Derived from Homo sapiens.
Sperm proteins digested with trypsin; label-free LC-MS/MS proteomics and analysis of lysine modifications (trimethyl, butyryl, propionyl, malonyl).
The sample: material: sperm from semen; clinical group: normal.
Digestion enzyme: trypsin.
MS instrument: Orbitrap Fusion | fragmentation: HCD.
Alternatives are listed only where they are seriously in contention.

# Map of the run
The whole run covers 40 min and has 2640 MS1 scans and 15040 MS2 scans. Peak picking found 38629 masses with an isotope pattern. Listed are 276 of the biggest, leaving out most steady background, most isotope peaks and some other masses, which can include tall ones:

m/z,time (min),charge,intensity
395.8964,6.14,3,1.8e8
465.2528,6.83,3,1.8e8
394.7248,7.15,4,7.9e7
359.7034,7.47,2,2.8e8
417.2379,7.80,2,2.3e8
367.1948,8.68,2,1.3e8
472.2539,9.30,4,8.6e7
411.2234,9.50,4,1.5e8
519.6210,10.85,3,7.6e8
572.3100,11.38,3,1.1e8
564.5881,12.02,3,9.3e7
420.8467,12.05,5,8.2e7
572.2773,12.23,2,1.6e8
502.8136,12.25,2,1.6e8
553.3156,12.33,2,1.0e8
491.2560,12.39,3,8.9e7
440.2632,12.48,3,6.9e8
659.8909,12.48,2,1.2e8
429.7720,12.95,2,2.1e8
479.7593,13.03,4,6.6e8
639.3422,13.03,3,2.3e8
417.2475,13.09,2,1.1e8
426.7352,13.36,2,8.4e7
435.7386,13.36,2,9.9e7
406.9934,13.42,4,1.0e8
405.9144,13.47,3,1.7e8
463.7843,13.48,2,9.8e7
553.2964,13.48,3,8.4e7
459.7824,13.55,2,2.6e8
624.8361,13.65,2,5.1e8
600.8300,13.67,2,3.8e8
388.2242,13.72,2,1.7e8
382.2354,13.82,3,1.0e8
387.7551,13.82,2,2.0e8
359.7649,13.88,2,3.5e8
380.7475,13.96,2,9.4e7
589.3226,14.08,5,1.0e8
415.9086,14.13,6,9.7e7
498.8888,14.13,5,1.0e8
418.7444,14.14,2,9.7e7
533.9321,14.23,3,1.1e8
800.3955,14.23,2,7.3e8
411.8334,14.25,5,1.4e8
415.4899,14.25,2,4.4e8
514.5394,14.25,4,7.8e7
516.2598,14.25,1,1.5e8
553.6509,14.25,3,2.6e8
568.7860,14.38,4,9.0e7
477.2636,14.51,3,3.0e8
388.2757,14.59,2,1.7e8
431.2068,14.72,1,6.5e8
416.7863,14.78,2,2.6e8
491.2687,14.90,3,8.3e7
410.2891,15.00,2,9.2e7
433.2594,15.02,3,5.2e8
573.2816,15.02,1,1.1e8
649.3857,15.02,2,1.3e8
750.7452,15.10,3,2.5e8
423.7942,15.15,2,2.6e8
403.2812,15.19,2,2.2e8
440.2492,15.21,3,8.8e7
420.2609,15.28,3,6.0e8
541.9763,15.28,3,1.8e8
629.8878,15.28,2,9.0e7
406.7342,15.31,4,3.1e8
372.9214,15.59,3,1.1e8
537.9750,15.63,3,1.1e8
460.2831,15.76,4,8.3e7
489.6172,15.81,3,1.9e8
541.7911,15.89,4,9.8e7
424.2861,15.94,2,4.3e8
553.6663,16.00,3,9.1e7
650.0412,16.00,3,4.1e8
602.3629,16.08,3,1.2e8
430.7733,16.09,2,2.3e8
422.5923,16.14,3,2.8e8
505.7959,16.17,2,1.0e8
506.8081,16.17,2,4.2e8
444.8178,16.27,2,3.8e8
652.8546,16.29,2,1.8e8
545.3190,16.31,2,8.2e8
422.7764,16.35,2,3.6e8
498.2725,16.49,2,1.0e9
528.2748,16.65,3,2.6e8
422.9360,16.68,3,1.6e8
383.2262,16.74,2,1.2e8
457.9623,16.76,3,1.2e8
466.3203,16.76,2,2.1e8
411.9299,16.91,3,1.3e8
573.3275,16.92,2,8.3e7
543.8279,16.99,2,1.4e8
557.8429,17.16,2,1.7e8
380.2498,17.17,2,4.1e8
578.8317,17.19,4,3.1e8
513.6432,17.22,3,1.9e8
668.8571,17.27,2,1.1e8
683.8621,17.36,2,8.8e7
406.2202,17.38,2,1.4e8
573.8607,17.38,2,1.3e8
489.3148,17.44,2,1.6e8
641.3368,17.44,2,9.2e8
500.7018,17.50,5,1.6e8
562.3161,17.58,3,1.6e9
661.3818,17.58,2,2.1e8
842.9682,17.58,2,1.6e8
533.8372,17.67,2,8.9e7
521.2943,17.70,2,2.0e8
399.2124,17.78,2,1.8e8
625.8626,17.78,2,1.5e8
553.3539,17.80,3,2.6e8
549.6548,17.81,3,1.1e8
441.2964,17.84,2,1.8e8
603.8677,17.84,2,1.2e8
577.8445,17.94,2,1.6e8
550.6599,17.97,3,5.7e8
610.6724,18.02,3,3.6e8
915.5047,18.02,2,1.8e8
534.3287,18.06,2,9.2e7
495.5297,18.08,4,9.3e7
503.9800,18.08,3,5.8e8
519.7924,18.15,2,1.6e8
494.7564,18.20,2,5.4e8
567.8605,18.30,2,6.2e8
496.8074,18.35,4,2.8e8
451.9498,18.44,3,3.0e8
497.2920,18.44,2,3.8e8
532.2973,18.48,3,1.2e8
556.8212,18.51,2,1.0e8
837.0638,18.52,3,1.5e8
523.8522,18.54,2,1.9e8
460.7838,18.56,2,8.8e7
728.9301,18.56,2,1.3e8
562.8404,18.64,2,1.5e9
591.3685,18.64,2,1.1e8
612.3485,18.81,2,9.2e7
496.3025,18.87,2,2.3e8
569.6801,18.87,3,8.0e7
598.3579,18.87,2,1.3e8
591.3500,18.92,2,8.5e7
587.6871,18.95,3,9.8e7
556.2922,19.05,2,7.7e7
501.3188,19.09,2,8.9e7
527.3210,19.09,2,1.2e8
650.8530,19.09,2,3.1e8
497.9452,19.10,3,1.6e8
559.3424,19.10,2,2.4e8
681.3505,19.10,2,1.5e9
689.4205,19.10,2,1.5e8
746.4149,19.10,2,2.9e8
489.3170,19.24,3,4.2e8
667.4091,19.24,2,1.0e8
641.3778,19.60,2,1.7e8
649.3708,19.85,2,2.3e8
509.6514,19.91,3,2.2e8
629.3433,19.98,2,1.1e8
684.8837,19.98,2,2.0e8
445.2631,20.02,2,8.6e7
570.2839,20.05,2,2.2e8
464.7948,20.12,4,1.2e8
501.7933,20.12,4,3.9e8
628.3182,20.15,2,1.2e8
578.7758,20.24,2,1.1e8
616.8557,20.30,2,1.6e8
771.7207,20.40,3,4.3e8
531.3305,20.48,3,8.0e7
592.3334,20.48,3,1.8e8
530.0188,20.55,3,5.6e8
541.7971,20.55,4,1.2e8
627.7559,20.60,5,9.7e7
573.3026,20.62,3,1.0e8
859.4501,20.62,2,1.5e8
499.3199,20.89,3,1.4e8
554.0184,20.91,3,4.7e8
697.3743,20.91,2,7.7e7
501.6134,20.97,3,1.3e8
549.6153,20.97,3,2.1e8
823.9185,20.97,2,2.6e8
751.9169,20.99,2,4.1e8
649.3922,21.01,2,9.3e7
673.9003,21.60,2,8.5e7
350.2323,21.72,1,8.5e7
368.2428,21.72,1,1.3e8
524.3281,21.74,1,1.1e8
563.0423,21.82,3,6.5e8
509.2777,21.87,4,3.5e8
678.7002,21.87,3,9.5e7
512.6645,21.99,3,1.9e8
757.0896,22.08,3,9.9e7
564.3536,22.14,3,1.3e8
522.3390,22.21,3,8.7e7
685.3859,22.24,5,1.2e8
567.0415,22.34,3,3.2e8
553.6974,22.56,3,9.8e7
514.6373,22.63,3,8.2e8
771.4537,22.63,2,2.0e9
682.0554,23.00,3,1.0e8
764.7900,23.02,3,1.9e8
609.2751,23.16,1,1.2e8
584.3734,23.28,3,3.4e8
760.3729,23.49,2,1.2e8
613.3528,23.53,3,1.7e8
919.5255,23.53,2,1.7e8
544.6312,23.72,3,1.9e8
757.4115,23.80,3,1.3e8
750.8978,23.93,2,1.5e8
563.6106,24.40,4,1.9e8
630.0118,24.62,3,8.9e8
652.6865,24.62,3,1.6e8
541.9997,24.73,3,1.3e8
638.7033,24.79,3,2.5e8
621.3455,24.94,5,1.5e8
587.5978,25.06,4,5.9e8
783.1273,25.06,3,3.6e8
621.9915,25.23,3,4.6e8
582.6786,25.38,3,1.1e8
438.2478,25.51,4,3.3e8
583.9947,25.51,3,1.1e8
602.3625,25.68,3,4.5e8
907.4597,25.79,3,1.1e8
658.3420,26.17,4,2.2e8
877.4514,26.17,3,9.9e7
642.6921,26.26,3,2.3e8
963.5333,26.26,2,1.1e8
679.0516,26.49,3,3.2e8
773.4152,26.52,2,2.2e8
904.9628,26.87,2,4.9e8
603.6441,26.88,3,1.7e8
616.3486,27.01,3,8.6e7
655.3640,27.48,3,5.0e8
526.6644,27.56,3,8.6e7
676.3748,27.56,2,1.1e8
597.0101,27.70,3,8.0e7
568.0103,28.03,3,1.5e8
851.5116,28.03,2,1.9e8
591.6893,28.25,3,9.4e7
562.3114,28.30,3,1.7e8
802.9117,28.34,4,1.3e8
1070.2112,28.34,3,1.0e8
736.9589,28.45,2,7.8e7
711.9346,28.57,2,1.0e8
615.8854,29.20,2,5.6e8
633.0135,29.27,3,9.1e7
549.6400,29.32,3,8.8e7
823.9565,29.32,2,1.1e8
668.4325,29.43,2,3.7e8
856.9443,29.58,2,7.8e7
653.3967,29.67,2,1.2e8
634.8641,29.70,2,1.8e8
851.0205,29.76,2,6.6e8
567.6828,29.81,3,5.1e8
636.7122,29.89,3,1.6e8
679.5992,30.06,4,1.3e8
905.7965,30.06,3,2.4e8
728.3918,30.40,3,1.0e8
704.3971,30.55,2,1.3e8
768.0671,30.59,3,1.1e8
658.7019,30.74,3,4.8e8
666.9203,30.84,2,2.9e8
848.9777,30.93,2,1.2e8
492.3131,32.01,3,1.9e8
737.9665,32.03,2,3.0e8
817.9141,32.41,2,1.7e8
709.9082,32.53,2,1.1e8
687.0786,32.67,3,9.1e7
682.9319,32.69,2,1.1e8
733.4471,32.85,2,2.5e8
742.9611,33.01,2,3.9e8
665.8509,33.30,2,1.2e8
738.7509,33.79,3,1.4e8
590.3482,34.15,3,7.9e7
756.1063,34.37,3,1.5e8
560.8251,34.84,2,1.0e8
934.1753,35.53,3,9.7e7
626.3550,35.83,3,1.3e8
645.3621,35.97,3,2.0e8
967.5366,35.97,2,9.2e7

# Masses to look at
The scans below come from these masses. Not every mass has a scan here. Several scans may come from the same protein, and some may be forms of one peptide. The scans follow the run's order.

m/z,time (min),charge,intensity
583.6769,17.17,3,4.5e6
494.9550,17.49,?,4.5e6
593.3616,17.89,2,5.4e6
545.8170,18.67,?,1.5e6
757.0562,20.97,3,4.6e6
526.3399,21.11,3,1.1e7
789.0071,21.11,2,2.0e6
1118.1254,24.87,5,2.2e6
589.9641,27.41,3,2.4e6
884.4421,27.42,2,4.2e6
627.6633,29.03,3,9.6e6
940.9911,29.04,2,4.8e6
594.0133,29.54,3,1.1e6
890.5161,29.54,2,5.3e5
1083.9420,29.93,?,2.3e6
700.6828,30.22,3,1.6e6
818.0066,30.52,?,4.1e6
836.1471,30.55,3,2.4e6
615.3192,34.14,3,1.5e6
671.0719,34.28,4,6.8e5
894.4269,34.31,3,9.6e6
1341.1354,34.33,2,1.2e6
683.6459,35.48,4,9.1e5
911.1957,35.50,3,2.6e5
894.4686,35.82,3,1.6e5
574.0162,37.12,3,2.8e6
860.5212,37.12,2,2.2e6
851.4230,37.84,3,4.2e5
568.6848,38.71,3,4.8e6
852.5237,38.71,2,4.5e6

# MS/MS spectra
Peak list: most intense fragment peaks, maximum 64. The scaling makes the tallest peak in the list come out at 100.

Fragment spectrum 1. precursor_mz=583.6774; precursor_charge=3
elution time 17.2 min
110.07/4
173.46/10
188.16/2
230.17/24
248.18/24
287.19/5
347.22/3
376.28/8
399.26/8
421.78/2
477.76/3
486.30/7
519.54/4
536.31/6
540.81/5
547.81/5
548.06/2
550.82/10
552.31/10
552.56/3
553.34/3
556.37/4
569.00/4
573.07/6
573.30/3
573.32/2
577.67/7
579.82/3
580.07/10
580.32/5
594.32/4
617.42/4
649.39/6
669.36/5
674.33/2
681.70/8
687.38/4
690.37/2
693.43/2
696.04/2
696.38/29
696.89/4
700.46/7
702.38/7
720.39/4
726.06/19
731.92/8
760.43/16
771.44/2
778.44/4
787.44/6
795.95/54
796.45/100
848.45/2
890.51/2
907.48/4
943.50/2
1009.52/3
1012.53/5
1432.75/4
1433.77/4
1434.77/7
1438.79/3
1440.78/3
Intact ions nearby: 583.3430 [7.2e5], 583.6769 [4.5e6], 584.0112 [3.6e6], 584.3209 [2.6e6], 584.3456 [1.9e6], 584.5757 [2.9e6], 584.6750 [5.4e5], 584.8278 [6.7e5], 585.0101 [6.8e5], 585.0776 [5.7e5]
Proposed peptide: (+229.16)-GPTK(+229.16)EELC(+57.02)K(+229.16) - secure, 99%
Identified fragments: 230.17 = intact tag, 287.19 = b1+, 376.28 = y1+, 421.78 = b4++, 486.30 = b5++, 536.31 = y2+, 550.82 = b6++, 577.67 = precursor-H2O+++, 649.39 = y3+, 687.38 = b8++, 731.92 = y8++, 778.44 = y4+, 907.48 = y5+

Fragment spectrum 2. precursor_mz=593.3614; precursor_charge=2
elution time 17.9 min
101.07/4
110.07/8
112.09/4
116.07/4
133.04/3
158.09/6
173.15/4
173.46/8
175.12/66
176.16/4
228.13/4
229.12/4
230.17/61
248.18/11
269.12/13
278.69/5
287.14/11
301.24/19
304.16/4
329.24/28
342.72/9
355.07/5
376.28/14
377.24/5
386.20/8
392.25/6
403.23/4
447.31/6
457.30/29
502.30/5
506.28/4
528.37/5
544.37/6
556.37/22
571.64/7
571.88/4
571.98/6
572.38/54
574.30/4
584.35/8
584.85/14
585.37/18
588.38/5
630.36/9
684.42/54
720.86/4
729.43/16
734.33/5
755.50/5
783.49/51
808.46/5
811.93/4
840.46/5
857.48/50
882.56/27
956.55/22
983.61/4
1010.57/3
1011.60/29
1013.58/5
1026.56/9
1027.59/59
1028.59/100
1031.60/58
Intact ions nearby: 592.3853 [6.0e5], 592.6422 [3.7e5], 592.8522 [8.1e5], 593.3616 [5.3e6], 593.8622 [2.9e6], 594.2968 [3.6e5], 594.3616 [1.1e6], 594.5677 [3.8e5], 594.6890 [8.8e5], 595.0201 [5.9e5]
Proposed peptide: (+229.16)-VQVQVVER - secure, 99%
Identified fragments: 101.07 = imm(Q), 112.09 = imm(R-NH3), 158.09 = y1-NH3+, 175.12 = y1+, 228.13 = QV internal, 229.12 = VE internal, 230.17 = intact tag, 287.14 = y2-NH3+, 301.24 = a1+, 304.16 = y2+, 329.24 = b1+, 386.20 = y3-NH3+, 403.23 = y3+, 457.30 = b2+, 502.30 = y4+, 528.37 = a3+, 556.37 = b3+, 584.35 = precursor-H2O++, 584.85 = precursor-NH3++, 630.36 = y5+, 684.42 = b4+, 729.43 = y6+, 755.50 = a5+, 783.49 = b5+, 840.46 = y7-NH3+, 857.48 = y7+, 882.56 = b6+, 983.61 = a7+, 1011.60 = b7+

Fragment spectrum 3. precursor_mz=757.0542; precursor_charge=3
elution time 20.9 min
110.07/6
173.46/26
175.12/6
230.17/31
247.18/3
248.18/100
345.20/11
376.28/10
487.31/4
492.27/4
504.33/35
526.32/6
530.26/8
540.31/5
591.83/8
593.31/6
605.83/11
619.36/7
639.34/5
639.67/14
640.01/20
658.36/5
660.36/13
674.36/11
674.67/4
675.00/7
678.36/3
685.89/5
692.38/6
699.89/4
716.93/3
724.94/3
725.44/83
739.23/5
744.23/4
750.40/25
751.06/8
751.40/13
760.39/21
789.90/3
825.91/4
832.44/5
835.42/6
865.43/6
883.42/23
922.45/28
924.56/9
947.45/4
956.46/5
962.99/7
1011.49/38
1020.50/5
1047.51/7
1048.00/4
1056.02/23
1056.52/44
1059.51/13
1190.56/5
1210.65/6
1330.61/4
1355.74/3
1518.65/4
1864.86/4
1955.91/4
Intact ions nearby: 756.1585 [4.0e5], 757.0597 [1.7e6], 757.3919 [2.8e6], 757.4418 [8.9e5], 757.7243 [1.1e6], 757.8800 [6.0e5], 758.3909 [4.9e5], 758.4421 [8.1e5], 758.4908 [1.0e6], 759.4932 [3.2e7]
Proposed peptide: none found

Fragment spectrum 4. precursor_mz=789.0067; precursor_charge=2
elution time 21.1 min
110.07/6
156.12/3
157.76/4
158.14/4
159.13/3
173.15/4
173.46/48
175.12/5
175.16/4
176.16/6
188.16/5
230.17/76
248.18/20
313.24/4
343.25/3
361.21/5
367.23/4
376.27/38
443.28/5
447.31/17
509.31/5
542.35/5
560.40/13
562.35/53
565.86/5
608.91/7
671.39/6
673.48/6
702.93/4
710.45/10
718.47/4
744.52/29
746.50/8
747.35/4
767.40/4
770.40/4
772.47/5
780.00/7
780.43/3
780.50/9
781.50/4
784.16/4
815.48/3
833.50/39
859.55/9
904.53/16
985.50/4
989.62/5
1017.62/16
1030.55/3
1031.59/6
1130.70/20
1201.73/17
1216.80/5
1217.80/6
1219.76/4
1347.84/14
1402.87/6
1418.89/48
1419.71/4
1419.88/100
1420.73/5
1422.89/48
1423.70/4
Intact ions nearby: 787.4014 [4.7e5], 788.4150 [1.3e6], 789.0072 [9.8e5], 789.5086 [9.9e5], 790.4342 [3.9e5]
Proposed peptide: (+229.16)-MK(+229.16)DAIIAK(+229.16) - secure, 99%
Identified fragments: 230.17 = intact tag, 361.21 = b1+, 376.27 = y1+, 447.31 = y2+, 509.31 = b5++, 560.40 = y3+, 565.86 = b6++, 608.91 = y7++, 673.48 = y4+, 718.47 = b2+, 744.52 = y5+, 780.00 = precursor-H2O++, 780.50 = precursor-H2O++ isotope, 815.48 = b3-H2O+, 833.50 = b3+, 859.55 = y6+, 904.53 = b4+, 989.62 = a5+, 1017.62 = b5+, 1130.70 = b6+, 1201.73 = b7+, 1216.80 = y7+, 1217.80 = y7+ isotope

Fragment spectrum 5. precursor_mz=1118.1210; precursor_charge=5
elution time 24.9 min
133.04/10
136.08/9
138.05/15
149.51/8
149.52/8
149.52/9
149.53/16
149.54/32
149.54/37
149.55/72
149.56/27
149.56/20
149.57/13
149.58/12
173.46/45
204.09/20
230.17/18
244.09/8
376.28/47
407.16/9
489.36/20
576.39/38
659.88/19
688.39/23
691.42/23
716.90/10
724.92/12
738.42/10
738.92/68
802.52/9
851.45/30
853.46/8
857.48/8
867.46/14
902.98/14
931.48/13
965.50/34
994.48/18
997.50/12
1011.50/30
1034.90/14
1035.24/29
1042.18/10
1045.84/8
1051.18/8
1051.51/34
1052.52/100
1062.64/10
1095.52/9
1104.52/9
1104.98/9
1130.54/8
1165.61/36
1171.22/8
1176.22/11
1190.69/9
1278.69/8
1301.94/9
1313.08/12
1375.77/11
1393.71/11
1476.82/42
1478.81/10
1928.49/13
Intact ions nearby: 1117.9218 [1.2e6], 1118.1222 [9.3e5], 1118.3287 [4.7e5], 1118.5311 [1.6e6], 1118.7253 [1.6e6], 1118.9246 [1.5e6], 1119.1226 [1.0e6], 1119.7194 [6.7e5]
Proposed peptide: (+229.16)-K(+229.16)NTPYQQGTPC(+57.02)AGC(+57.02)PDDC(+57.02)DK(+229.16)GLC(+57.02)TN(+0.98)SC(+57.02)QYQDLLSNC(+57.02)DSLK(+229.16) - uncertain, 55%; (+229.16)-K(+229.16)NTPYQQGTPC(+57.02)AGC(+57.02)PDDC(+57.02)DK(+229.16)GLC(+57.02)TNSC(+57.02)Q(+0.98)YQDLLSNC(+57.02)DSLK(+229.16) - outside chance, 15%; (+229.16)-K(+229.16)NTPYQQGTPC(+57.02)AGC(+57.02)PDDC(+57.02)DK(+229.16)GLC(+57.02)TNSC(+57.02)QYQDLLSNC(+57.02)DSLK(+229.16) selected as M+1 - outside chance, 10%; (+229.16)-K(+229.16)NTPYQQGTPC(+57.02)AGC(+57.02)PDDC(+57.02)DK(+229.16)GLC(+57.02)TNSC(+57.02)QYQ(+0.98)DLLSNC(+57.02)DSLK(+229.16) - outside chance, 10%
Identified fragments (first sequence): 133.04 = imm(C(cam)), 136.08 = imm(Y), 230.17 = intact tag, 244.09 = QD internal, 376.28 = y1+, 407.16 = YQD internal, 489.36 = y2+, 576.39 = y3+, 659.88 = b7++, 688.39 = b8++, 691.42 = y4+, 738.92 = b9++, 802.52 = b3+, 851.45 = y5+, 867.46 = b11++, 902.98 = b12++, 931.48 = b13++, 965.50 = y6+, 994.48 = b20+++, 1011.50 = b14++, 1051.18 = b22+++, 1051.51 = b15-NH3++, 1052.52 = y7+, 1062.64 = b5+, 1104.52 = b23+++, 1165.61 = y8+, 1190.69 = b6+, 1278.69 = y9+, 1375.77 = b8+, 1393.71 = y10+, 1476.82 = b9+

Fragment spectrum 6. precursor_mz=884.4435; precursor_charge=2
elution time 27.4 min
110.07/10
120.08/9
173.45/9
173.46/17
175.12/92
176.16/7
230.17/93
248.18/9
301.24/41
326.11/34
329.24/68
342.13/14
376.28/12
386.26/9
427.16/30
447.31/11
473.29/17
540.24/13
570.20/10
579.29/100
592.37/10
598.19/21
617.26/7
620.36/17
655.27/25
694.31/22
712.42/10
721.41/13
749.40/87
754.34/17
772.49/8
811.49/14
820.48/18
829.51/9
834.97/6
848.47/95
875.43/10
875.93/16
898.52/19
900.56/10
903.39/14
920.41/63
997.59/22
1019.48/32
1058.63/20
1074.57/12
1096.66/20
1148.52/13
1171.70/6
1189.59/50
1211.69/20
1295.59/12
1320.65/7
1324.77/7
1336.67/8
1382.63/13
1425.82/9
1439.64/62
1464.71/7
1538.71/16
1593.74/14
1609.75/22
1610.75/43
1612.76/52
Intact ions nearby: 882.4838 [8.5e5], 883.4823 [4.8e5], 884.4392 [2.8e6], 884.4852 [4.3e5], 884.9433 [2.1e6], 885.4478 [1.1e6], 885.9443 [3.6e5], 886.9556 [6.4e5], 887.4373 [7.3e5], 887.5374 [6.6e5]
Proposed peptide: (+229.16)-VGSFEVPEDFQER - secure, 99%
Identified fragments: 120.08 = imm(F), 175.12 = y1+, 230.17 = intact tag, 301.24 = a1+, 329.24 = b1+, 342.13 = PED internal, 386.26 = b2+, 473.29 = b3+, 579.29 = y4+, 592.37 = a4+, 617.26 = PEDFQ internal, 620.36 = b4+, 694.31 = y5+, 721.41 = a5+, 749.40 = b5+, 820.48 = a6+, 848.47 = b6+, 875.43 = precursor-H2O++, 875.93 = precursor-NH3++, 903.39 = y7-NH3+, 920.41 = y7+, 1019.48 = y8+, 1074.57 = b8+, 1148.52 = y9+, 1189.59 = b9+, 1295.59 = y10+, 1336.67 = b10+, 1382.63 = y11+, 1439.64 = y12+, 1464.71 = b11+

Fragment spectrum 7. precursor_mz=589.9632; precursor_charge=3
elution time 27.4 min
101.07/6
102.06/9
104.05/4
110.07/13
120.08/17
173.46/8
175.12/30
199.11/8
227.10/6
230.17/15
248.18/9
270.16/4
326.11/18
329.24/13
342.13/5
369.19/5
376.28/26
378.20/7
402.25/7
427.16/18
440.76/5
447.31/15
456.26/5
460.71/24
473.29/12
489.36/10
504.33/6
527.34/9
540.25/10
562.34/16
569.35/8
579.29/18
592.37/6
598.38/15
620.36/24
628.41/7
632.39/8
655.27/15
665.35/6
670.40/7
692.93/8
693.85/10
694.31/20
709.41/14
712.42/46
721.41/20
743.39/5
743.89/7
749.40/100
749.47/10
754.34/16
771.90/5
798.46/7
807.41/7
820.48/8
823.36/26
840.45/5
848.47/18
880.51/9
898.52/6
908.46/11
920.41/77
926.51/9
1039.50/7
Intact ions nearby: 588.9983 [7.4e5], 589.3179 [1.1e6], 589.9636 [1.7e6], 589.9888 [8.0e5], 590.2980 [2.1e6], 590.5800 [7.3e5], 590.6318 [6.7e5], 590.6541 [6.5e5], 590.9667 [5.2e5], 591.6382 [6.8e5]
Same neutral mass as scan 6, at another charge and at about the same time. The peaks in common include scan 6's b1+, b3+, b4+, b5+, b6+, y1+, y4+ and y7+.
Proposed peptide: (+229.16)-VGSFEVPEDFQER - secure, 99%
Identified fragments: 101.07 = imm(Q), 102.06 = imm(E), 120.08 = imm(F), 175.12 = y1+, 199.11 = PE-CO internal, 227.10 = PE internal, 230.17 = intact tag, 329.24 = b1+, 342.13 = PED internal, 460.71 = y7++, 473.29 = b3+, 579.29 = y4+, 592.37 = a4+, 620.36 = b4+, 721.41 = a5+, 749.40 = b5+, 820.48 = a6+, 823.36 = y6+, 848.47 = b6+, 920.41 = y7+

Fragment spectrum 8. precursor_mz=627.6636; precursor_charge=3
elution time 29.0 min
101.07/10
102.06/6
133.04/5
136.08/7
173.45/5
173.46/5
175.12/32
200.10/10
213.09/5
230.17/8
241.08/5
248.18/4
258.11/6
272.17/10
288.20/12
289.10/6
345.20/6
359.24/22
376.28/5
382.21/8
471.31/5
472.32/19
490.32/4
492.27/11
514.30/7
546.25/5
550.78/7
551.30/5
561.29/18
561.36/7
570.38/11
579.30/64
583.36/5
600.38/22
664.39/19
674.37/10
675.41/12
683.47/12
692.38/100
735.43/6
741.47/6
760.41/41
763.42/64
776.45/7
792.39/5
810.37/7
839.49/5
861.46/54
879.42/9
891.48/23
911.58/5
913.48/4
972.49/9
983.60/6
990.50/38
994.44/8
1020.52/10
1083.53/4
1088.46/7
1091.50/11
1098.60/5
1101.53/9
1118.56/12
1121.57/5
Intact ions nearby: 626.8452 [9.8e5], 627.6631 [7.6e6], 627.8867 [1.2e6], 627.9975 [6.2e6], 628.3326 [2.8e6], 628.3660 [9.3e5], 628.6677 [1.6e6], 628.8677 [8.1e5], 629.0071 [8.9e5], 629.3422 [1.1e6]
Proposed peptide: (+229.16)-DFSLAQETC(+57.02)QLAIR - secure, 99%
Identified fragments: 101.07 = imm(Q), 102.06 = imm(E), 133.04 = imm(C(cam)), 175.12 = y1+, 200.10 = AQ internal, 230.17 = intact tag, 258.11 = QE internal, 288.20 = y2+, 289.10 = C(+57.02)Q internal, 345.20 = b1+, 359.24 = y3+, 472.32 = y4+, 492.27 = b2+, 550.78 = y9-H2O++, 551.30 = a3+, 561.29 = b3-H2O+, 579.30 = b3+, 583.36 = y5-NH3+, 600.38 = y5+, 664.39 = a4+, 674.37 = b4-H2O+, 692.38 = b4+, 735.43 = a5+, 760.41 = y6+, 763.42 = b5+, 861.46 = y7+, 891.48 = b6+, 972.49 = y8-H2O+, 990.50 = y8+, 1020.52 = b7+, 1101.53 = y9-NH3+, 1118.56 = y9+, 1121.57 = b8+

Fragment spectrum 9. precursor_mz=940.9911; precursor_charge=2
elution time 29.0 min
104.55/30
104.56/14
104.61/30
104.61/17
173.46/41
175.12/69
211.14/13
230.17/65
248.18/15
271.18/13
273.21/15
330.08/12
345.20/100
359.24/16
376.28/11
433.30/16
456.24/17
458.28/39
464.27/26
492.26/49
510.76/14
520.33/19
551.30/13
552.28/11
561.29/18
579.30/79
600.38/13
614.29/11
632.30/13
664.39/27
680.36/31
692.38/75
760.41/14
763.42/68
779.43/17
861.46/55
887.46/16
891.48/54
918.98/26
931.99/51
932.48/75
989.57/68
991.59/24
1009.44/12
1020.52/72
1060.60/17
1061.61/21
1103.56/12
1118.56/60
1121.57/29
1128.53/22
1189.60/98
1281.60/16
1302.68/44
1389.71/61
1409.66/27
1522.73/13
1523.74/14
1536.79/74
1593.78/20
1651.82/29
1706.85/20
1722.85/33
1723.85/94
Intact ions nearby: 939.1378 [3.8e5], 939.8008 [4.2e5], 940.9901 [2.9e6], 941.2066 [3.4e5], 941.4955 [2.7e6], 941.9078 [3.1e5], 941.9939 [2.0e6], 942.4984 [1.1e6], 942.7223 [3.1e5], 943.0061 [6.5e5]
Same neutral mass as scan 8, at another charge and at about the same time. Recurring here: that scan's b7+, b8+, y1+, y3+, y5+, y6+, y7+ and y9+.
Proposed peptide: (+229.16)-DFSLAQETC(+57.02)QLAIR - secure, 99%
Identified fragments: 175.12 = y1+, 230.17 = intact tag, 271.18 = y2-NH3+, 345.20 = b1+, 359.24 = y3+, 464.27 = a2+, 492.26 = b2+, 551.30 = a3+, 561.29 = b3-H2O+, 579.30 = b3+, 600.38 = y5+, 664.39 = a4+, 692.38 = b4+, 760.41 = y6+, 763.42 = b5+, 861.46 = y7+, 891.48 = b6+, 931.99 = precursor-H2O++, 932.48 = precursor-NH3++, 1020.52 = b7+, 1103.56 = b8-H2O+, 1118.56 = y9+, 1121.57 = b8+, 1189.60 = y10+, 1281.60 = b9+, 1302.68 = y11+, 1389.71 = y12+, 1409.66 = b10+, 1522.73 = b11+, 1523.74 = b11+ isotope, 1536.79 = y13+, 1593.78 = b12+, 1706.85 = b13+

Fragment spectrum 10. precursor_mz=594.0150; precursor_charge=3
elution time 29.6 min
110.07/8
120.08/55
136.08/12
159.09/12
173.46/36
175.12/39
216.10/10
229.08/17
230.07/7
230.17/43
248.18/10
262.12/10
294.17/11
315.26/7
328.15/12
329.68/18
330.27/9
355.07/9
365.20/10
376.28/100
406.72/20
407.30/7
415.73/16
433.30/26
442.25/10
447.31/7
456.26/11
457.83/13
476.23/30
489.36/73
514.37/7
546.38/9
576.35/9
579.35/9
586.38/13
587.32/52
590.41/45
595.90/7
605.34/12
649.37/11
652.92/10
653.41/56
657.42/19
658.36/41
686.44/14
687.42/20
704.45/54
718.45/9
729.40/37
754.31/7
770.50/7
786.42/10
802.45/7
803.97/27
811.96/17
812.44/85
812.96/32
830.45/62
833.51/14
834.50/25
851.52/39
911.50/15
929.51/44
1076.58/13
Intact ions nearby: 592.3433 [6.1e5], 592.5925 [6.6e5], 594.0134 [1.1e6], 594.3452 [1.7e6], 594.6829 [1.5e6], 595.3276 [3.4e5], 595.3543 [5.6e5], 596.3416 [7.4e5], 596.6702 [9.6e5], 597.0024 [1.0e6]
Proposed peptide: (+229.16)-EK(+100.02)AATVFNTLK(+229.16) - probable, 90%
Identified fragments: 120.08 = imm(F), 216.10 = NT internal, 230.17 = intact tag, 262.12 = FN internal, 294.17 = b2++, 329.68 = b3++, 365.20 = b4++, 376.28 = y1+, 406.72 = b5-H2O++, 415.73 = b5++, 456.26 = b6-H2O++, 489.36 = y2+, 587.32 = b2+, 590.41 = y3+, 658.36 = b3+, 686.44 = y4-H2O+, 687.42 = y4-NH3+, 704.45 = y4+, 729.40 = b4+, 802.45 = a5+, 812.44 = b5-H2O+, 830.45 = b5+, 833.51 = y5-H2O+, 834.50 = y5-NH3+, 851.52 = y5+, 911.50 = b6-H2O+, 929.51 = b6+, 1076.58 = b7+

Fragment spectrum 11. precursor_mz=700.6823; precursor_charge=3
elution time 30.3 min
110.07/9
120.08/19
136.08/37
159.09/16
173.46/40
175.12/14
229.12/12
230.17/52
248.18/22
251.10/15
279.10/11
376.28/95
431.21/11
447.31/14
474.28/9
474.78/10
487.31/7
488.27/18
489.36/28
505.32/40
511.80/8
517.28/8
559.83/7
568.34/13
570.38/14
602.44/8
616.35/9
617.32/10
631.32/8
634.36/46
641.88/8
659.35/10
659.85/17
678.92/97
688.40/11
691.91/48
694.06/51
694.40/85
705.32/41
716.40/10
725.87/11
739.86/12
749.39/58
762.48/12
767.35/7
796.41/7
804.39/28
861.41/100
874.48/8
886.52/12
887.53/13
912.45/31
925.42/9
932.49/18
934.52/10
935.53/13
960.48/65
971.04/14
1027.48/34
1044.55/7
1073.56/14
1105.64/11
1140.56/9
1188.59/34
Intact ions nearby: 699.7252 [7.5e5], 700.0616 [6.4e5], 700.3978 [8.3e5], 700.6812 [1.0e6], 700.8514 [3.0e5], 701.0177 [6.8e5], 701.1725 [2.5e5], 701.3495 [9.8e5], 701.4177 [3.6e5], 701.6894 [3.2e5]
Proposed peptide: (+229.16)-WC(+57.02)EVGVLDYDEEK(+229.16) - secure, 99%
Identified fragments: 136.08 = imm(Y), 159.09 = imm(W), 229.12 = EV internal, 230.17 = intact tag, 251.10 = DY-CO internal, 279.10 = DY internal, 376.28 = y1+, 487.31 = y2-H2O+, 505.32 = y2+, 616.35 = y3-H2O+, 634.36 = y3+, 705.32 = b3+, 749.39 = y4+, 804.39 = b4+, 861.41 = b5+, 912.45 = y5+, 932.49 = a6+, 960.48 = b6+, 1027.48 = y6+, 1073.56 = b7+, 1140.56 = y7+, 1188.59 = b8+

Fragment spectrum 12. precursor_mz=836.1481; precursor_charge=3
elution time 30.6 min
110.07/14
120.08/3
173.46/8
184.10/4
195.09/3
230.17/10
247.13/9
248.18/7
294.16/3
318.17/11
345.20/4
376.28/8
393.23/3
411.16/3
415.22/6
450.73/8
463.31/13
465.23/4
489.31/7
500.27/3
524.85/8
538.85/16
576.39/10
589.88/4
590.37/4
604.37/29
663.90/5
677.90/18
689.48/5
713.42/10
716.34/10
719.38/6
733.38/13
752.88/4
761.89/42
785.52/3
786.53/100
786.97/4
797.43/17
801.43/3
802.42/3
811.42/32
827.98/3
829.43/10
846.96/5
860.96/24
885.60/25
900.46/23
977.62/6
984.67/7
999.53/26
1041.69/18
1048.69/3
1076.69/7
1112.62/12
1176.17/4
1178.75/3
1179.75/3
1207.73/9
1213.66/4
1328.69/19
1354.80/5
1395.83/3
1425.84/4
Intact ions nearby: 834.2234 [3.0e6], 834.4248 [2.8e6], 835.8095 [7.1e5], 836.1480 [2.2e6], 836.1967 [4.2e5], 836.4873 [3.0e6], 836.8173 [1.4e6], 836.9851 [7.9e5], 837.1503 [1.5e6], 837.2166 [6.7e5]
Proposed peptide: (+229.16)-DQENLAVITDHGVVPLLSK(+229.16) - secure, 99%
Identified fragments: 110.07 = imm(H), 195.09 = HG internal, 230.17 = intact tag, 294.16 = HGV internal, 345.20 = b1+, 376.28 = y1+, 393.23 = HGVV internal, 411.16 = TDHG internal, 463.31 = y2+, 576.39 = y3+, 589.88 = y9++, 590.37 = y9++ isotope, 689.48 = y4+, 716.34 = b4+, 733.38 = b11++, 752.88 = b12-H2O++, 761.89 = b12++, 786.53 = y5+, 801.43 = a5+, 802.42 = b13-H2O++, 811.42 = b13++, 829.43 = b5+, 860.96 = b14++, 885.60 = y6+, 900.46 = b6+, 984.67 = y7+, 999.53 = b7+, 1041.69 = y8+, 1112.62 = b8+, 1178.75 = y9+, 1179.75 = y9+ isotope, 1213.66 = b9+, 1328.69 = b10+

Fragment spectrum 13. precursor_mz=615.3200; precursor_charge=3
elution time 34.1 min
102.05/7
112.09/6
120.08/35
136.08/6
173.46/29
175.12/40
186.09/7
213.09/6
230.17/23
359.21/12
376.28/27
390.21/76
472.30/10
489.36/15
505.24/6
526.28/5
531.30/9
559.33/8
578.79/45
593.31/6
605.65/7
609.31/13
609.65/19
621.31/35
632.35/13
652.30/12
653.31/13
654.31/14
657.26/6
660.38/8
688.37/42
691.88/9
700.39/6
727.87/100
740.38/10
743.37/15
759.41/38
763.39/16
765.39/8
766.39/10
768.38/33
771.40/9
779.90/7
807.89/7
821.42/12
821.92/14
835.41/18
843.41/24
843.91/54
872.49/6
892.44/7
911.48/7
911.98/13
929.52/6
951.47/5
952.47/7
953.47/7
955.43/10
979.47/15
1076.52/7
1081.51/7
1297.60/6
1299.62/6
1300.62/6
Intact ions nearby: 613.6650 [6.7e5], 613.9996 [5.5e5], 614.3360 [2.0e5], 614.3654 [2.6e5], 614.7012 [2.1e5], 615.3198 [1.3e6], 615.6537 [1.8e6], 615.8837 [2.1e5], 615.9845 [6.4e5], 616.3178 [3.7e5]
Proposed peptide: no peptide assigned

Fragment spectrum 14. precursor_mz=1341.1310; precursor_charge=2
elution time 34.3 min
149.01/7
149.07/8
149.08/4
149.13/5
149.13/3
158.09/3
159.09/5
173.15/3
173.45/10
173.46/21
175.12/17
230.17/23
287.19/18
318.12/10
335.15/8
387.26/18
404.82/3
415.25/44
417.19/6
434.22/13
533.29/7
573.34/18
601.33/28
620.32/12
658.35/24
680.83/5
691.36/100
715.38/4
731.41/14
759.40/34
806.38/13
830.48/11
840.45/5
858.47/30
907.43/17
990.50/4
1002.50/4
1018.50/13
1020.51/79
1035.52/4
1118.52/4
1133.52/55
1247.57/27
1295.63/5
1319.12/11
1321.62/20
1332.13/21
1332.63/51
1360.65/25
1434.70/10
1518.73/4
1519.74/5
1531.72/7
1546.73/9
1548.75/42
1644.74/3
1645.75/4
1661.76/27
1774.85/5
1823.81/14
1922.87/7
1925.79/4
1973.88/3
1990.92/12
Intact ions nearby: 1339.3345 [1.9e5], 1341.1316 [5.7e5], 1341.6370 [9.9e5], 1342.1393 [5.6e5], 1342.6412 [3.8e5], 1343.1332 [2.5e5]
Proposed peptide: (+229.16)-GQWGTVC(+57.02)DNLWDLTDASVVC(+57.02)R - secure, 99%
Identified fragments: 158.09 = y1-NH3+, 159.09 = imm(W), 175.12 = y1+, 230.17 = intact tag, 287.19 = b1+, 318.12 = y2-NH3+, 335.15 = y2+, 387.26 = a2+, 415.25 = b2+, 417.19 = y3-NH3+, 434.22 = y3+, 533.29 = y4+, 573.34 = a3+, 601.33 = b3+, 620.32 = y5+, 658.35 = b4+, 691.36 = y6+, 731.41 = a5+, 759.40 = b5+, 806.38 = y7+, 830.48 = a6+, 840.45 = b6-H2O+, 858.47 = b6+, 907.43 = y8+, 990.50 = a7+, 1002.50 = y9-H2O+, 1018.50 = b7+, 1020.51 = y9+, 1118.52 = y10-NH3+, 1133.52 = b8+, 1247.57 = b9+, 1321.62 = y11+, 1332.13 = precursor-H2O++, 1332.63 = precursor-NH3++, 1360.65 = b10+, 1434.70 = y12+, 1518.73 = a11+, 1519.74 = a11+ isotope, 1531.72 = y13-NH3+, 1546.73 = b11+, 1548.75 = y13+, 1644.74 = b12-NH3+, 1645.75 = y14-H2O+, 1661.76 = b12+, 1774.85 = b13+, 1823.81 = y15+, 1922.87 = y16+, 1973.88 = b15-NH3+, 1990.92 = b15+

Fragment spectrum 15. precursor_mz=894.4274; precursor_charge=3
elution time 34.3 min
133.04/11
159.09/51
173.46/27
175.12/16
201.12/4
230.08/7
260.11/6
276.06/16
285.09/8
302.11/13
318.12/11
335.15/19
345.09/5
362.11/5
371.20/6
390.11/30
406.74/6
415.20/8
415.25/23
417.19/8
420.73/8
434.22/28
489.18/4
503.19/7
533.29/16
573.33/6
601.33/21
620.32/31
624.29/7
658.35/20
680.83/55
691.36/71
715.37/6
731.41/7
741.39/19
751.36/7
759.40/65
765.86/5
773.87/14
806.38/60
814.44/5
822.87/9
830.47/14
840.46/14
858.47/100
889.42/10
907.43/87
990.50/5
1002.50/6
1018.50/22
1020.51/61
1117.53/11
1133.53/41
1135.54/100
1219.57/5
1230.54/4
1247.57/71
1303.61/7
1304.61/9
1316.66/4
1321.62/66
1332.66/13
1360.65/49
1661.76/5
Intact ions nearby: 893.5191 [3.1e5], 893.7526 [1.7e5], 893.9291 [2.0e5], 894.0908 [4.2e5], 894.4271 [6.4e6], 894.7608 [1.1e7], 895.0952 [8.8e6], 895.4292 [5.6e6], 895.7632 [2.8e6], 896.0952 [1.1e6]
The same neutral mass as scan 14, at another charge and at about the same time. Shared peaks include that scan's y3+, y4+, y5+, y6+, y7+, y8+, y9+ and y11+.
Proposed peptide: (+229.16)-GQWGTVC(+57.02)DNLWDLTDASVVC(+57.02)R - secure, 99%
Identified fragments: 133.04 = imm(C(cam)), 159.09 = imm(W), 175.12 = y1+, 201.12 = TV internal, 230.08 = DN internal, 260.11 = VC(+57.02) internal, 276.06 = C(+57.02)D internal, 302.11 = WD internal, 318.12 = y2-NH3+, 335.15 = y2+, 390.11 = C(+57.02)DN internal, 415.20 = LWD internal, 415.25 = b2+, 417.19 = y3-NH3+, 434.22 = y3+, 489.18 = VC(+57.02)DN internal, 503.19 = C(+57.02)DNL internal, 533.29 = y4+, 573.33 = a3+, 601.33 = b3+, 620.32 = y5+, 658.35 = b4+, 691.36 = y6+, 731.41 = a5+, 741.39 = b5-H2O+, 759.40 = b5+, 806.38 = y7+, 830.47 = a6+, 840.46 = b6-H2O+, 858.47 = b6+, 889.42 = y8-H2O+, 907.43 = y8+, 990.50 = a7+, 1002.50 = y9-H2O+, 1018.50 = b7+, 1020.51 = y9+, 1117.53 = y10-H2O+, 1133.53 = b8+, 1135.54 = y10+, 1219.57 = a9+, 1230.54 = b9-NH3+, 1247.57 = b9+, 1303.61 = y11-H2O+, 1304.61 = y11-NH3+, 1321.62 = y11+, 1332.66 = a10+, 1360.65 = b10+, 1661.76 = b12+

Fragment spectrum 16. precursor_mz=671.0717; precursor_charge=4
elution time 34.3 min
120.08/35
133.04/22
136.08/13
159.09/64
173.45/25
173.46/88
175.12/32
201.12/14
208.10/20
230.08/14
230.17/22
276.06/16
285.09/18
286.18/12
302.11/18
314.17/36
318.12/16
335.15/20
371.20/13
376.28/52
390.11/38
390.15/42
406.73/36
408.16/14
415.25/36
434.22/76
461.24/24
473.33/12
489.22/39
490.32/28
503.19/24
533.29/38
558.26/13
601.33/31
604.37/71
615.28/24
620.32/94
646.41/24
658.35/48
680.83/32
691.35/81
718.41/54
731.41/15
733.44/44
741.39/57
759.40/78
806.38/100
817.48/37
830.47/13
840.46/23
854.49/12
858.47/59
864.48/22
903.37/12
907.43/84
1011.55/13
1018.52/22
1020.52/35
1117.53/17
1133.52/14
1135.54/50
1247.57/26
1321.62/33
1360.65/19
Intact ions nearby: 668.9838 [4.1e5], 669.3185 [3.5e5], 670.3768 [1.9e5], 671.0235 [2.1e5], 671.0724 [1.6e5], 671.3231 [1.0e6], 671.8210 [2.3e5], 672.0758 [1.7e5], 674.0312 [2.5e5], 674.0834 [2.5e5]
Same neutral mass as scan 15, in a different charge state and at about the same time. Recurring here: that scan's y4+, y5+, y6+, y7+, y8+, y9+, y10+ and y11+.
Proposed peptide: (+229.16)-GQWGTVC(+57.02)DNLWDLTDASVVC(+57.02)R - secure, 99%
Identified fragments: 133.04 = imm(C(cam)), 159.09 = imm(W), 175.12 = y1+, 201.12 = TV internal, 230.08 = DN internal, 230.17 = intact tag, 276.06 = C(+57.02)D internal, 286.18 = SVV internal, 302.11 = WD internal, 318.12 = y2-NH3+, 335.15 = y2+, 390.11 = C(+57.02)DN internal, 415.25 = b2+, 434.22 = y3+, 503.19 = C(+57.02)DNL internal, 533.29 = y4+, 601.33 = b3+, 620.32 = y5+, 658.35 = b4+, 691.35 = y6+, 731.41 = a5+, 741.39 = b5-H2O+, 759.40 = b5+, 806.38 = y7+, 830.47 = a6+, 840.46 = b6-H2O+, 858.47 = b6+, 907.43 = y8+, 1020.52 = y9+, 1117.53 = y10-H2O+, 1133.52 = b8+, 1135.54 = y10+, 1247.57 = b9+, 1321.62 = y11+, 1360.65 = b10+

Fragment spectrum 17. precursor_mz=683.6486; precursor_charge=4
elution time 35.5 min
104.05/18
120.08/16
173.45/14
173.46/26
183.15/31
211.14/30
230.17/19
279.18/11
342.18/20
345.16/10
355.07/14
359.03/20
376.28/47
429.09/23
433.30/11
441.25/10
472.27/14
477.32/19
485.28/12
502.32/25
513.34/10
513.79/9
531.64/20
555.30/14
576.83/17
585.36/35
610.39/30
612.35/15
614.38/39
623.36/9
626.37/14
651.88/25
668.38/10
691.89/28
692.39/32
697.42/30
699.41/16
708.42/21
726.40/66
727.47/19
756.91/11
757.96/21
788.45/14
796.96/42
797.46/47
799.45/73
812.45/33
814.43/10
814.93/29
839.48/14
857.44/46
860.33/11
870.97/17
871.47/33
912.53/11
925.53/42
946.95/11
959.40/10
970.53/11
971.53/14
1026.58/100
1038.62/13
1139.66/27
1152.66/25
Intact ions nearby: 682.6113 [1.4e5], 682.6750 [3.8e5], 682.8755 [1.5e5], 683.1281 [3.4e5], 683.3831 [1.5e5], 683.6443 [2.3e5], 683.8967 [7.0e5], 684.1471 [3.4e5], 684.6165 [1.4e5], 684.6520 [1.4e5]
Proposed peptide: (+229.16)-QNIVDLGGLPIMVNILDSPHK(+229.16) - secure, 99%
Identified fragments: 104.05 = imm(M), 183.15 = LP-CO internal, 211.14 = LP internal, 230.17 = intact tag, 342.18 = PIM internal, 345.16 = MVN internal, 376.28 = y1+, 441.25 = PIMV internal, 472.27 = b2+, 513.34 = y2+, 531.64 = y12+++, 555.30 = PIMVN internal, 576.83 = y8++, 585.36 = b3+, 610.39 = y3+, 626.37 = y9++, 668.38 = PIMVNI internal, 691.89 = y10++, 692.39 = y10++ isotope, 697.42 = y4+, 796.96 = y12++, 797.46 = y12++ isotope, 799.45 = b5+, 812.45 = y5+, 912.53 = b6+, 925.53 = y6+, 1026.58 = b8+, 1038.62 = y7+, 1139.66 = b9+, 1152.66 = y8+

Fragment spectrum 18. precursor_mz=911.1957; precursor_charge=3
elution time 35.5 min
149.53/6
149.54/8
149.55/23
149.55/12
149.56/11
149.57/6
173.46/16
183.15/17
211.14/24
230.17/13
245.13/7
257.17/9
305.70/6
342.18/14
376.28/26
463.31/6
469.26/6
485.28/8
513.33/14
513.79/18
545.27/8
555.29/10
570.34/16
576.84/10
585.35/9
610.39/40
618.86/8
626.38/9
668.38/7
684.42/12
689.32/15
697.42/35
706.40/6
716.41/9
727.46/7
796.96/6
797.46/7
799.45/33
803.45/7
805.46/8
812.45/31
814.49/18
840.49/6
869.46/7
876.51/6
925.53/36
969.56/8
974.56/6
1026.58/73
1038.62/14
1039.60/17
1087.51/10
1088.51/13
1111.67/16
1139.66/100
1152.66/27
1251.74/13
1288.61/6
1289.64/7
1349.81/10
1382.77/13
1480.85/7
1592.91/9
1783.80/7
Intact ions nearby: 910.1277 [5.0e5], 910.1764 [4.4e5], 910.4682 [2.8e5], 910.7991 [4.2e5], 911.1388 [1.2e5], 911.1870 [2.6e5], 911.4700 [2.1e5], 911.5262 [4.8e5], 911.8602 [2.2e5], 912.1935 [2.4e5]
Same neutral mass as scan 17, at another charge and at about the same time. Recurring here: scan 17's y2+, y3+, y4+, y5+, y6+, y7+, y8+ and y12++.
Proposed peptide: (+229.16)-QNIVDLGGLPIMVNILDSPHK(+229.16) - secure, 99%
Identified fragments: 183.15 = LP-CO internal, 211.14 = LP internal, 230.17 = intact tag, 257.17 = y2++, 305.70 = y3++, 342.18 = PIM internal, 376.28 = y1+, 513.33 = y2+, 555.29 = PIMVN internal, 585.35 = b3+, 610.39 = y3+, 668.38 = PIMVNI internal, 684.42 = b4+, 697.42 = y4+, 796.96 = y12++, 797.46 = y12++ isotope, 799.45 = b5+, 812.45 = y5+, 925.53 = y6+, 969.56 = b7+, 1026.58 = b8+, 1038.62 = y7+, 1111.67 = a9+, 1139.66 = b9+, 1152.66 = y8+, 1251.74 = y9+, 1349.81 = b11+, 1382.77 = y10+, 1480.85 = b12+, 1592.91 = y12+

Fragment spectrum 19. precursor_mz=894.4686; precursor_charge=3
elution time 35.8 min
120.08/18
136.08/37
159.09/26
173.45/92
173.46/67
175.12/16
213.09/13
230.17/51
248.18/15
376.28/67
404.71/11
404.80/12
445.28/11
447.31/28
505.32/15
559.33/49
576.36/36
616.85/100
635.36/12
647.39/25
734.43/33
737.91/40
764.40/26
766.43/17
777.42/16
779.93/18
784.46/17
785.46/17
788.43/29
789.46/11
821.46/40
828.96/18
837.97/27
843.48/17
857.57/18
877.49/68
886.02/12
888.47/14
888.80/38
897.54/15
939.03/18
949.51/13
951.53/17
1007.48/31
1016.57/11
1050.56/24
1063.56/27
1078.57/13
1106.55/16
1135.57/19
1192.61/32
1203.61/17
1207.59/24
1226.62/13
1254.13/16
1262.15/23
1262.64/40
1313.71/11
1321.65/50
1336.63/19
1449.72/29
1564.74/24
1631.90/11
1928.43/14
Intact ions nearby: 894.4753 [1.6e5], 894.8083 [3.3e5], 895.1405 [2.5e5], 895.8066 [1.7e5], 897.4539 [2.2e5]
Proposed peptide: (+229.16)-TSNK(+229.16)IDDIETVINMLC(+57.02)NSR - secure, 99%
Identified fragments: 175.12 = y1+, 230.17 = intact tag, 445.28 = b4++, 559.33 = b6++, 616.85 = b7++, 737.91 = b9++, 779.93 = b10-NH3++, 788.43 = b10++, 828.96 = b11-H2O++, 837.97 = b11++, 888.47 = precursor-H2O+++, 888.80 = precursor-NH3+++, 951.53 = b13++, 1007.48 = y8+, 1106.55 = y9+, 1207.59 = y10+, 1336.63 = y11+, 1449.72 = y12+, 1564.74 = y13+

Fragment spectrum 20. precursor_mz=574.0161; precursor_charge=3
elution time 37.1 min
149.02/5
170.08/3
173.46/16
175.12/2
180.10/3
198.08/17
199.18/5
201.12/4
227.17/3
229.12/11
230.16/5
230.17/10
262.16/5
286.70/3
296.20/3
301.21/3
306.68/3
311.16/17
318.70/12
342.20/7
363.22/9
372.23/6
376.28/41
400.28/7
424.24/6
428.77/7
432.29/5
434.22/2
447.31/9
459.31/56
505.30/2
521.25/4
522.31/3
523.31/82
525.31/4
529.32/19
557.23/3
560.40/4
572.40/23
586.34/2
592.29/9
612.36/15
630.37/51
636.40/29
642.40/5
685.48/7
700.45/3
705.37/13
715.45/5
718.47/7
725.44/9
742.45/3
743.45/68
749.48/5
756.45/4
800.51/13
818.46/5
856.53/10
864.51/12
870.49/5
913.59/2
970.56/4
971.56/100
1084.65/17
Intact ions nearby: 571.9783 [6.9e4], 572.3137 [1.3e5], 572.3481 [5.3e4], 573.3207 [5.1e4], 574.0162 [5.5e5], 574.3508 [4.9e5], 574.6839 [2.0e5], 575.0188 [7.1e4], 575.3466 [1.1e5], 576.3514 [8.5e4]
Proposed peptide: (+229.16)-AVETLLDLIM(+15.99)K(+229.16) - secure, 99%
Identified fragments: 199.18 = LL-CO internal, 201.12 = VE-CO internal, 227.17 = LL internal, 229.12 = VE internal, 230.16 = y2-CH4SO++, 230.17 = intact tag, 262.16 = y2++, 286.70 = y3-CH4SO++, 301.21 = b1+, 318.70 = y3++, 342.20 = LLD internal, 376.28 = y1+, 400.28 = b2+, 424.24 = y5-NH3++, 459.31 = y2-CH4SO+, 505.30 = y2-H2O+, 523.31 = y2+, 529.32 = b3+, 572.40 = y3-CH4SO+, 612.36 = b4-H2O+, 630.37 = b4+, 636.40 = y3+, 685.48 = y4-CH4SO+, 715.45 = a5+, 725.44 = b5-H2O+, 743.45 = b5+, 749.48 = y4+, 800.51 = y5-CH4SO+, 856.53 = b6+, 864.51 = y5+, 913.59 = y6-CH4SO+, 971.56 = b7+, 1084.65 = b8+

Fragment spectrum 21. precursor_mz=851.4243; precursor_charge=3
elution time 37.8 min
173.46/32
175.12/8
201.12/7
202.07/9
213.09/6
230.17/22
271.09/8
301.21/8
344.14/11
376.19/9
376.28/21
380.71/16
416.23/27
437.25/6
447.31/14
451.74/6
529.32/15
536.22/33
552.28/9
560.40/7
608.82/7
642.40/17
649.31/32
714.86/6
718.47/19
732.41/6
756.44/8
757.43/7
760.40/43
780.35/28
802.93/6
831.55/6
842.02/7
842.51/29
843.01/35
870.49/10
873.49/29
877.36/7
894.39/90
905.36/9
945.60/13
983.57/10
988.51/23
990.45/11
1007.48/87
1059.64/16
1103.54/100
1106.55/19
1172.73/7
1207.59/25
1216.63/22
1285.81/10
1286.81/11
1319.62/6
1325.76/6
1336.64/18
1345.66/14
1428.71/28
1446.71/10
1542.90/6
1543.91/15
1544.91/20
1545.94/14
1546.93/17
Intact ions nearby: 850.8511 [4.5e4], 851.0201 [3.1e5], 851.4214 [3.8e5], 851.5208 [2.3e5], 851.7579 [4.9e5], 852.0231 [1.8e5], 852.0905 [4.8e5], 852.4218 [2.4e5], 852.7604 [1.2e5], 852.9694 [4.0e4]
Against scan 19, this peptide measures about 129.13 Da lighter. The peaks in common include that scan's y1+, y8+, y9+, y10+ and y11+. Shifted by that mass, divided by the ion's charge: scan 19's b4++ to 380.71, b7++ to 552.28.
Proposed peptide: (+229.16)-TSNK(+100.02)IDDIETVINMLC(+57.02)NSR - probable, 90%
Identified fragments: 175.12 = y1+, 201.12 = TV internal, 230.17 = intact tag, 344.14 = IDD internal, 376.19 = y3+, 380.71 = b4++, 437.25 = b5++, 536.22 = y4+, 552.28 = b7++, 608.82 = b8++, 649.31 = y5+, 714.86 = b10-H2O++, 732.41 = a4+, 760.40 = b4+, 780.35 = y6+, 873.49 = b5+, 877.36 = y7-NH3+, 894.39 = y7+, 988.51 = b6+, 990.45 = y8-NH3+, 1007.48 = y8+, 1103.54 = b7+, 1106.55 = y9+, 1207.59 = y10+, 1216.63 = b8+, 1319.62 = y11-NH3+, 1336.64 = y11+, 1345.66 = b9+, 1428.71 = b10-H2O+, 1446.71 = b10+

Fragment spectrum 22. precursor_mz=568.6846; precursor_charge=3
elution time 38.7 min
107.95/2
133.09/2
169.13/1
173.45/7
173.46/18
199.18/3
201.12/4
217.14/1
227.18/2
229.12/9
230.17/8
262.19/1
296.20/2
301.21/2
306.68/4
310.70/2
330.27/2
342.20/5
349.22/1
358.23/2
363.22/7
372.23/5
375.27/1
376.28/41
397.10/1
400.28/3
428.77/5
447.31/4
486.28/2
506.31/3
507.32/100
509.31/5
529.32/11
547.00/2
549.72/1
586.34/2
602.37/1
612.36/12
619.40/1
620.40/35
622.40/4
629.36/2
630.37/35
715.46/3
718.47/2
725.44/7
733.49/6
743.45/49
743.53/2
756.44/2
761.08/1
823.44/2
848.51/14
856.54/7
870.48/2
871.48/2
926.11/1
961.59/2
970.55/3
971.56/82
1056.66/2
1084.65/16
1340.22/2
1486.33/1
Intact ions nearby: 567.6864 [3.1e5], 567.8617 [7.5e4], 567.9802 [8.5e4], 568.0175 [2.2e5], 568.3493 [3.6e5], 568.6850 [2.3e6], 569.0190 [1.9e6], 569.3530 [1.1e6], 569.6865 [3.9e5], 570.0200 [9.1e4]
Against scan 20, the neutral mass is about 15.99 Da lighter. Recurring here: scan 20's b2+, b3+, b4+, b5+, b6+, b7+, b8+ and y1+. Moved by the same mass, divided by the ion's charge: scan 20's y2+ to 507.32, y3+ to 620.40, y3++ to 310.70, y4+ to 733.49, y5+ to 848.51.
Proposed peptide: (+229.16)-AVETLLDLIMK(+229.16) - secure, 99%
Identified fragments: 199.18 = LL-CO internal, 201.12 = VE-CO internal, 227.18 = LL internal, 229.12 = VE internal, 230.17 = intact tag, 301.21 = b1+, 310.70 = y3++, 342.20 = LLD internal, 376.28 = y1+, 400.28 = b2+, 507.32 = y2+, 529.32 = b3+, 602.37 = a4+, 612.36 = b4-H2O+, 620.40 = y3+, 630.37 = b4+, 715.46 = a5+, 725.44 = b5-H2O+, 733.49 = y4+, 743.45 = b5+, 848.51 = y5+, 856.54 = b6+, 971.56 = b7+, 1056.66 = y7-H2O+, 1084.65 = b8+

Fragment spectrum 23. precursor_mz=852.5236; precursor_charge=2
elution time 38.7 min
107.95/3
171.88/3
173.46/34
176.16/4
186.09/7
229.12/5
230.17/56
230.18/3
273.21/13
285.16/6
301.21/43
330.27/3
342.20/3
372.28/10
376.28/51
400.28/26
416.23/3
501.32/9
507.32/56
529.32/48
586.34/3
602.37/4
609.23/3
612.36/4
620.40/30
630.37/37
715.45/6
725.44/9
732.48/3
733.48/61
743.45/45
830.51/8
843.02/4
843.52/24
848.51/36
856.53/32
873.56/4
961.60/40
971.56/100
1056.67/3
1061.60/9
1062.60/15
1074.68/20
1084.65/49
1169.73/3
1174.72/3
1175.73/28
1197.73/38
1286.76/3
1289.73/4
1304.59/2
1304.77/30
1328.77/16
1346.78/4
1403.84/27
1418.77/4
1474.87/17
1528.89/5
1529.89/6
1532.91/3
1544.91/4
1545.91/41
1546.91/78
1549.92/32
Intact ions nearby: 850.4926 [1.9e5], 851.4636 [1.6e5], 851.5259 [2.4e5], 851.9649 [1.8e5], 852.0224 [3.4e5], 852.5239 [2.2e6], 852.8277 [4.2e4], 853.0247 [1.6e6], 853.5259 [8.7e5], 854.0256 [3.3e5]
The same neutral mass as scan 22, at another charge and at about the same time. The peaks in common include scan 22's b6+, b7+, b8+, y1+, y2+, y3+, y4+ and y5+.
Proposed peptide: (+229.16)-AVETLLDLIMK(+229.16) - secure, 99%
Identified fragments: 229.12 = VE internal, 230.17 = intact tag, 273.21 = a1+, 301.21 = b1+, 342.20 = LLD internal, 372.28 = a2+, 376.28 = y1+, 400.28 = b2+, 501.32 = a3+, 507.32 = y2+, 529.32 = b3+, 602.37 = a4+, 612.36 = b4-H2O+, 620.40 = y3+, 630.37 = b4+, 715.45 = a5+, 725.44 = b5-H2O+, 733.48 = y4+, 743.45 = b5+, 843.52 = precursor-H2O++, 848.51 = y5+, 856.53 = b6+, 961.60 = y6+, 971.56 = b7+, 1056.67 = y7-H2O+, 1074.68 = y7+, 1084.65 = b8+, 1169.73 = a9+, 1175.73 = y8+, 1197.73 = b9+, 1286.76 = y9-H2O+, 1304.77 = y9+, 1328.77 = b10+, 1403.84 = y10+

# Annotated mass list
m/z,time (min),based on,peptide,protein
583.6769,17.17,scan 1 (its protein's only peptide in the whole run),(+229.16)-GPTK(+229.16)EELC(+57.02)K(+229.16),NIBAN2 (rests on one peptide)
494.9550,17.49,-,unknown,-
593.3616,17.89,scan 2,(+229.16)-VQVQVVER,FLOT1
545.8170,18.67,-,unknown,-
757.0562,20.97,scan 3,unknown,-
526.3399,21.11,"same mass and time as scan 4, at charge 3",(+229.16)-MK(+229.16)DAIIAK(+229.16),PDCD6IP
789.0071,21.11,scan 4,(+229.16)-MK(+229.16)DAIIAK(+229.16),PDCD6IP
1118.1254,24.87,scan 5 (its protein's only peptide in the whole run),(+229.16)-K(+229.16)NTPYQQGTPC(+57.02)AGC(+57.02)PDDC(+57.02)DK(+229.16)GLC(+57.02)TN(+0.98)SC(+57.02)QYQDLLSNC(+57.02)DSLK(+229.16) (uncertain),CRISP2 (rests on one peptide)
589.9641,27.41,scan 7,(+229.16)-VGSFEVPEDFQER,DNAH1
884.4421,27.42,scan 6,(+229.16)-VGSFEVPEDFQER,DNAH1
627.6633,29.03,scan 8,(+229.16)-DFSLAQETC(+57.02)QLAIR,ODAD2
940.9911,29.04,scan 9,(+229.16)-DFSLAQETC(+57.02)QLAIR,ODAD2
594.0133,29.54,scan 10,(+229.16)-EK(+100.02)AATVFNTLK(+229.16),SPESP1
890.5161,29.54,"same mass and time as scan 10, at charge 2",(+229.16)-EK(+100.02)AATVFNTLK(+229.16),SPESP1
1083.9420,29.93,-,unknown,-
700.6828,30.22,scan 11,(+229.16)-WC(+57.02)EVGVLDYDEEK(+229.16),DNAH1
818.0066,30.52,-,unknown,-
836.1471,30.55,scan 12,(+229.16)-DQENLAVITDHGVVPLLSK(+229.16),ODAD2
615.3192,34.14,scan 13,unknown,-
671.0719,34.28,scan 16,(+229.16)-GQWGTVC(+57.02)DNLWDLTDASVVC(+57.02)R,LGALS3BP
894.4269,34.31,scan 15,(+229.16)-GQWGTVC(+57.02)DNLWDLTDASVVC(+57.02)R,LGALS3BP
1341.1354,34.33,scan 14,(+229.16)-GQWGTVC(+57.02)DNLWDLTDASVVC(+57.02)R,LGALS3BP
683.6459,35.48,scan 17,(+229.16)-QNIVDLGGLPIMVNILDSPHK(+229.16),ODAD2
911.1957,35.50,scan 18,(+229.16)-QNIVDLGGLPIMVNILDSPHK(+229.16),ODAD2
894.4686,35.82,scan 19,(+229.16)-TSNK(+229.16)IDDIETVINMLC(+57.02)NSR,SPESP1
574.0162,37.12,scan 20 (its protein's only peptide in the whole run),(+229.16)-AVETLLDLIM(+15.99)K(+229.16),RAB27B (rests on one peptide)
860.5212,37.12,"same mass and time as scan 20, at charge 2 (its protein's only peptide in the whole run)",(+229.16)-AVETLLDLIM(+15.99)K(+229.16),RAB27B (rests on one peptide)
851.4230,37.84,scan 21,(+229.16)-TSNK(+100.02)IDDIETVINMLC(+57.02)NSR,SPESP1
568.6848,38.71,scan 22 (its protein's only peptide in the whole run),(+229.16)-AVETLLDLIMK(+229.16),RAB27B (rests on one peptide)
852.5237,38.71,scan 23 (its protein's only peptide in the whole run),(+229.16)-AVETLLDLIMK(+229.16),RAB27B (rests on one peptide)

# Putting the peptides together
- Scans 6, 7 and 11: 2 peptides of Dynein axonemal heavy chain 1 (DNAH1, Q9P2D7). These scans cover residues 136-148 and 302-314 of its 4265 residues.
- Scans 8, 9, 12, 17 and 18: 3 peptides of Outer dynein arm-docking complex subunit 2 (ODAD2, Q5T2S8). These scans cover residues 478-491, 529-549 and 911-929 of its 1044 residues.
- Scans 10, 19 and 21: 2 peptides of Sperm equatorial segment protein 1 (SPESP1, Q6UW49). These scans cover residues 289-307 and 325-335 of its 350 residues.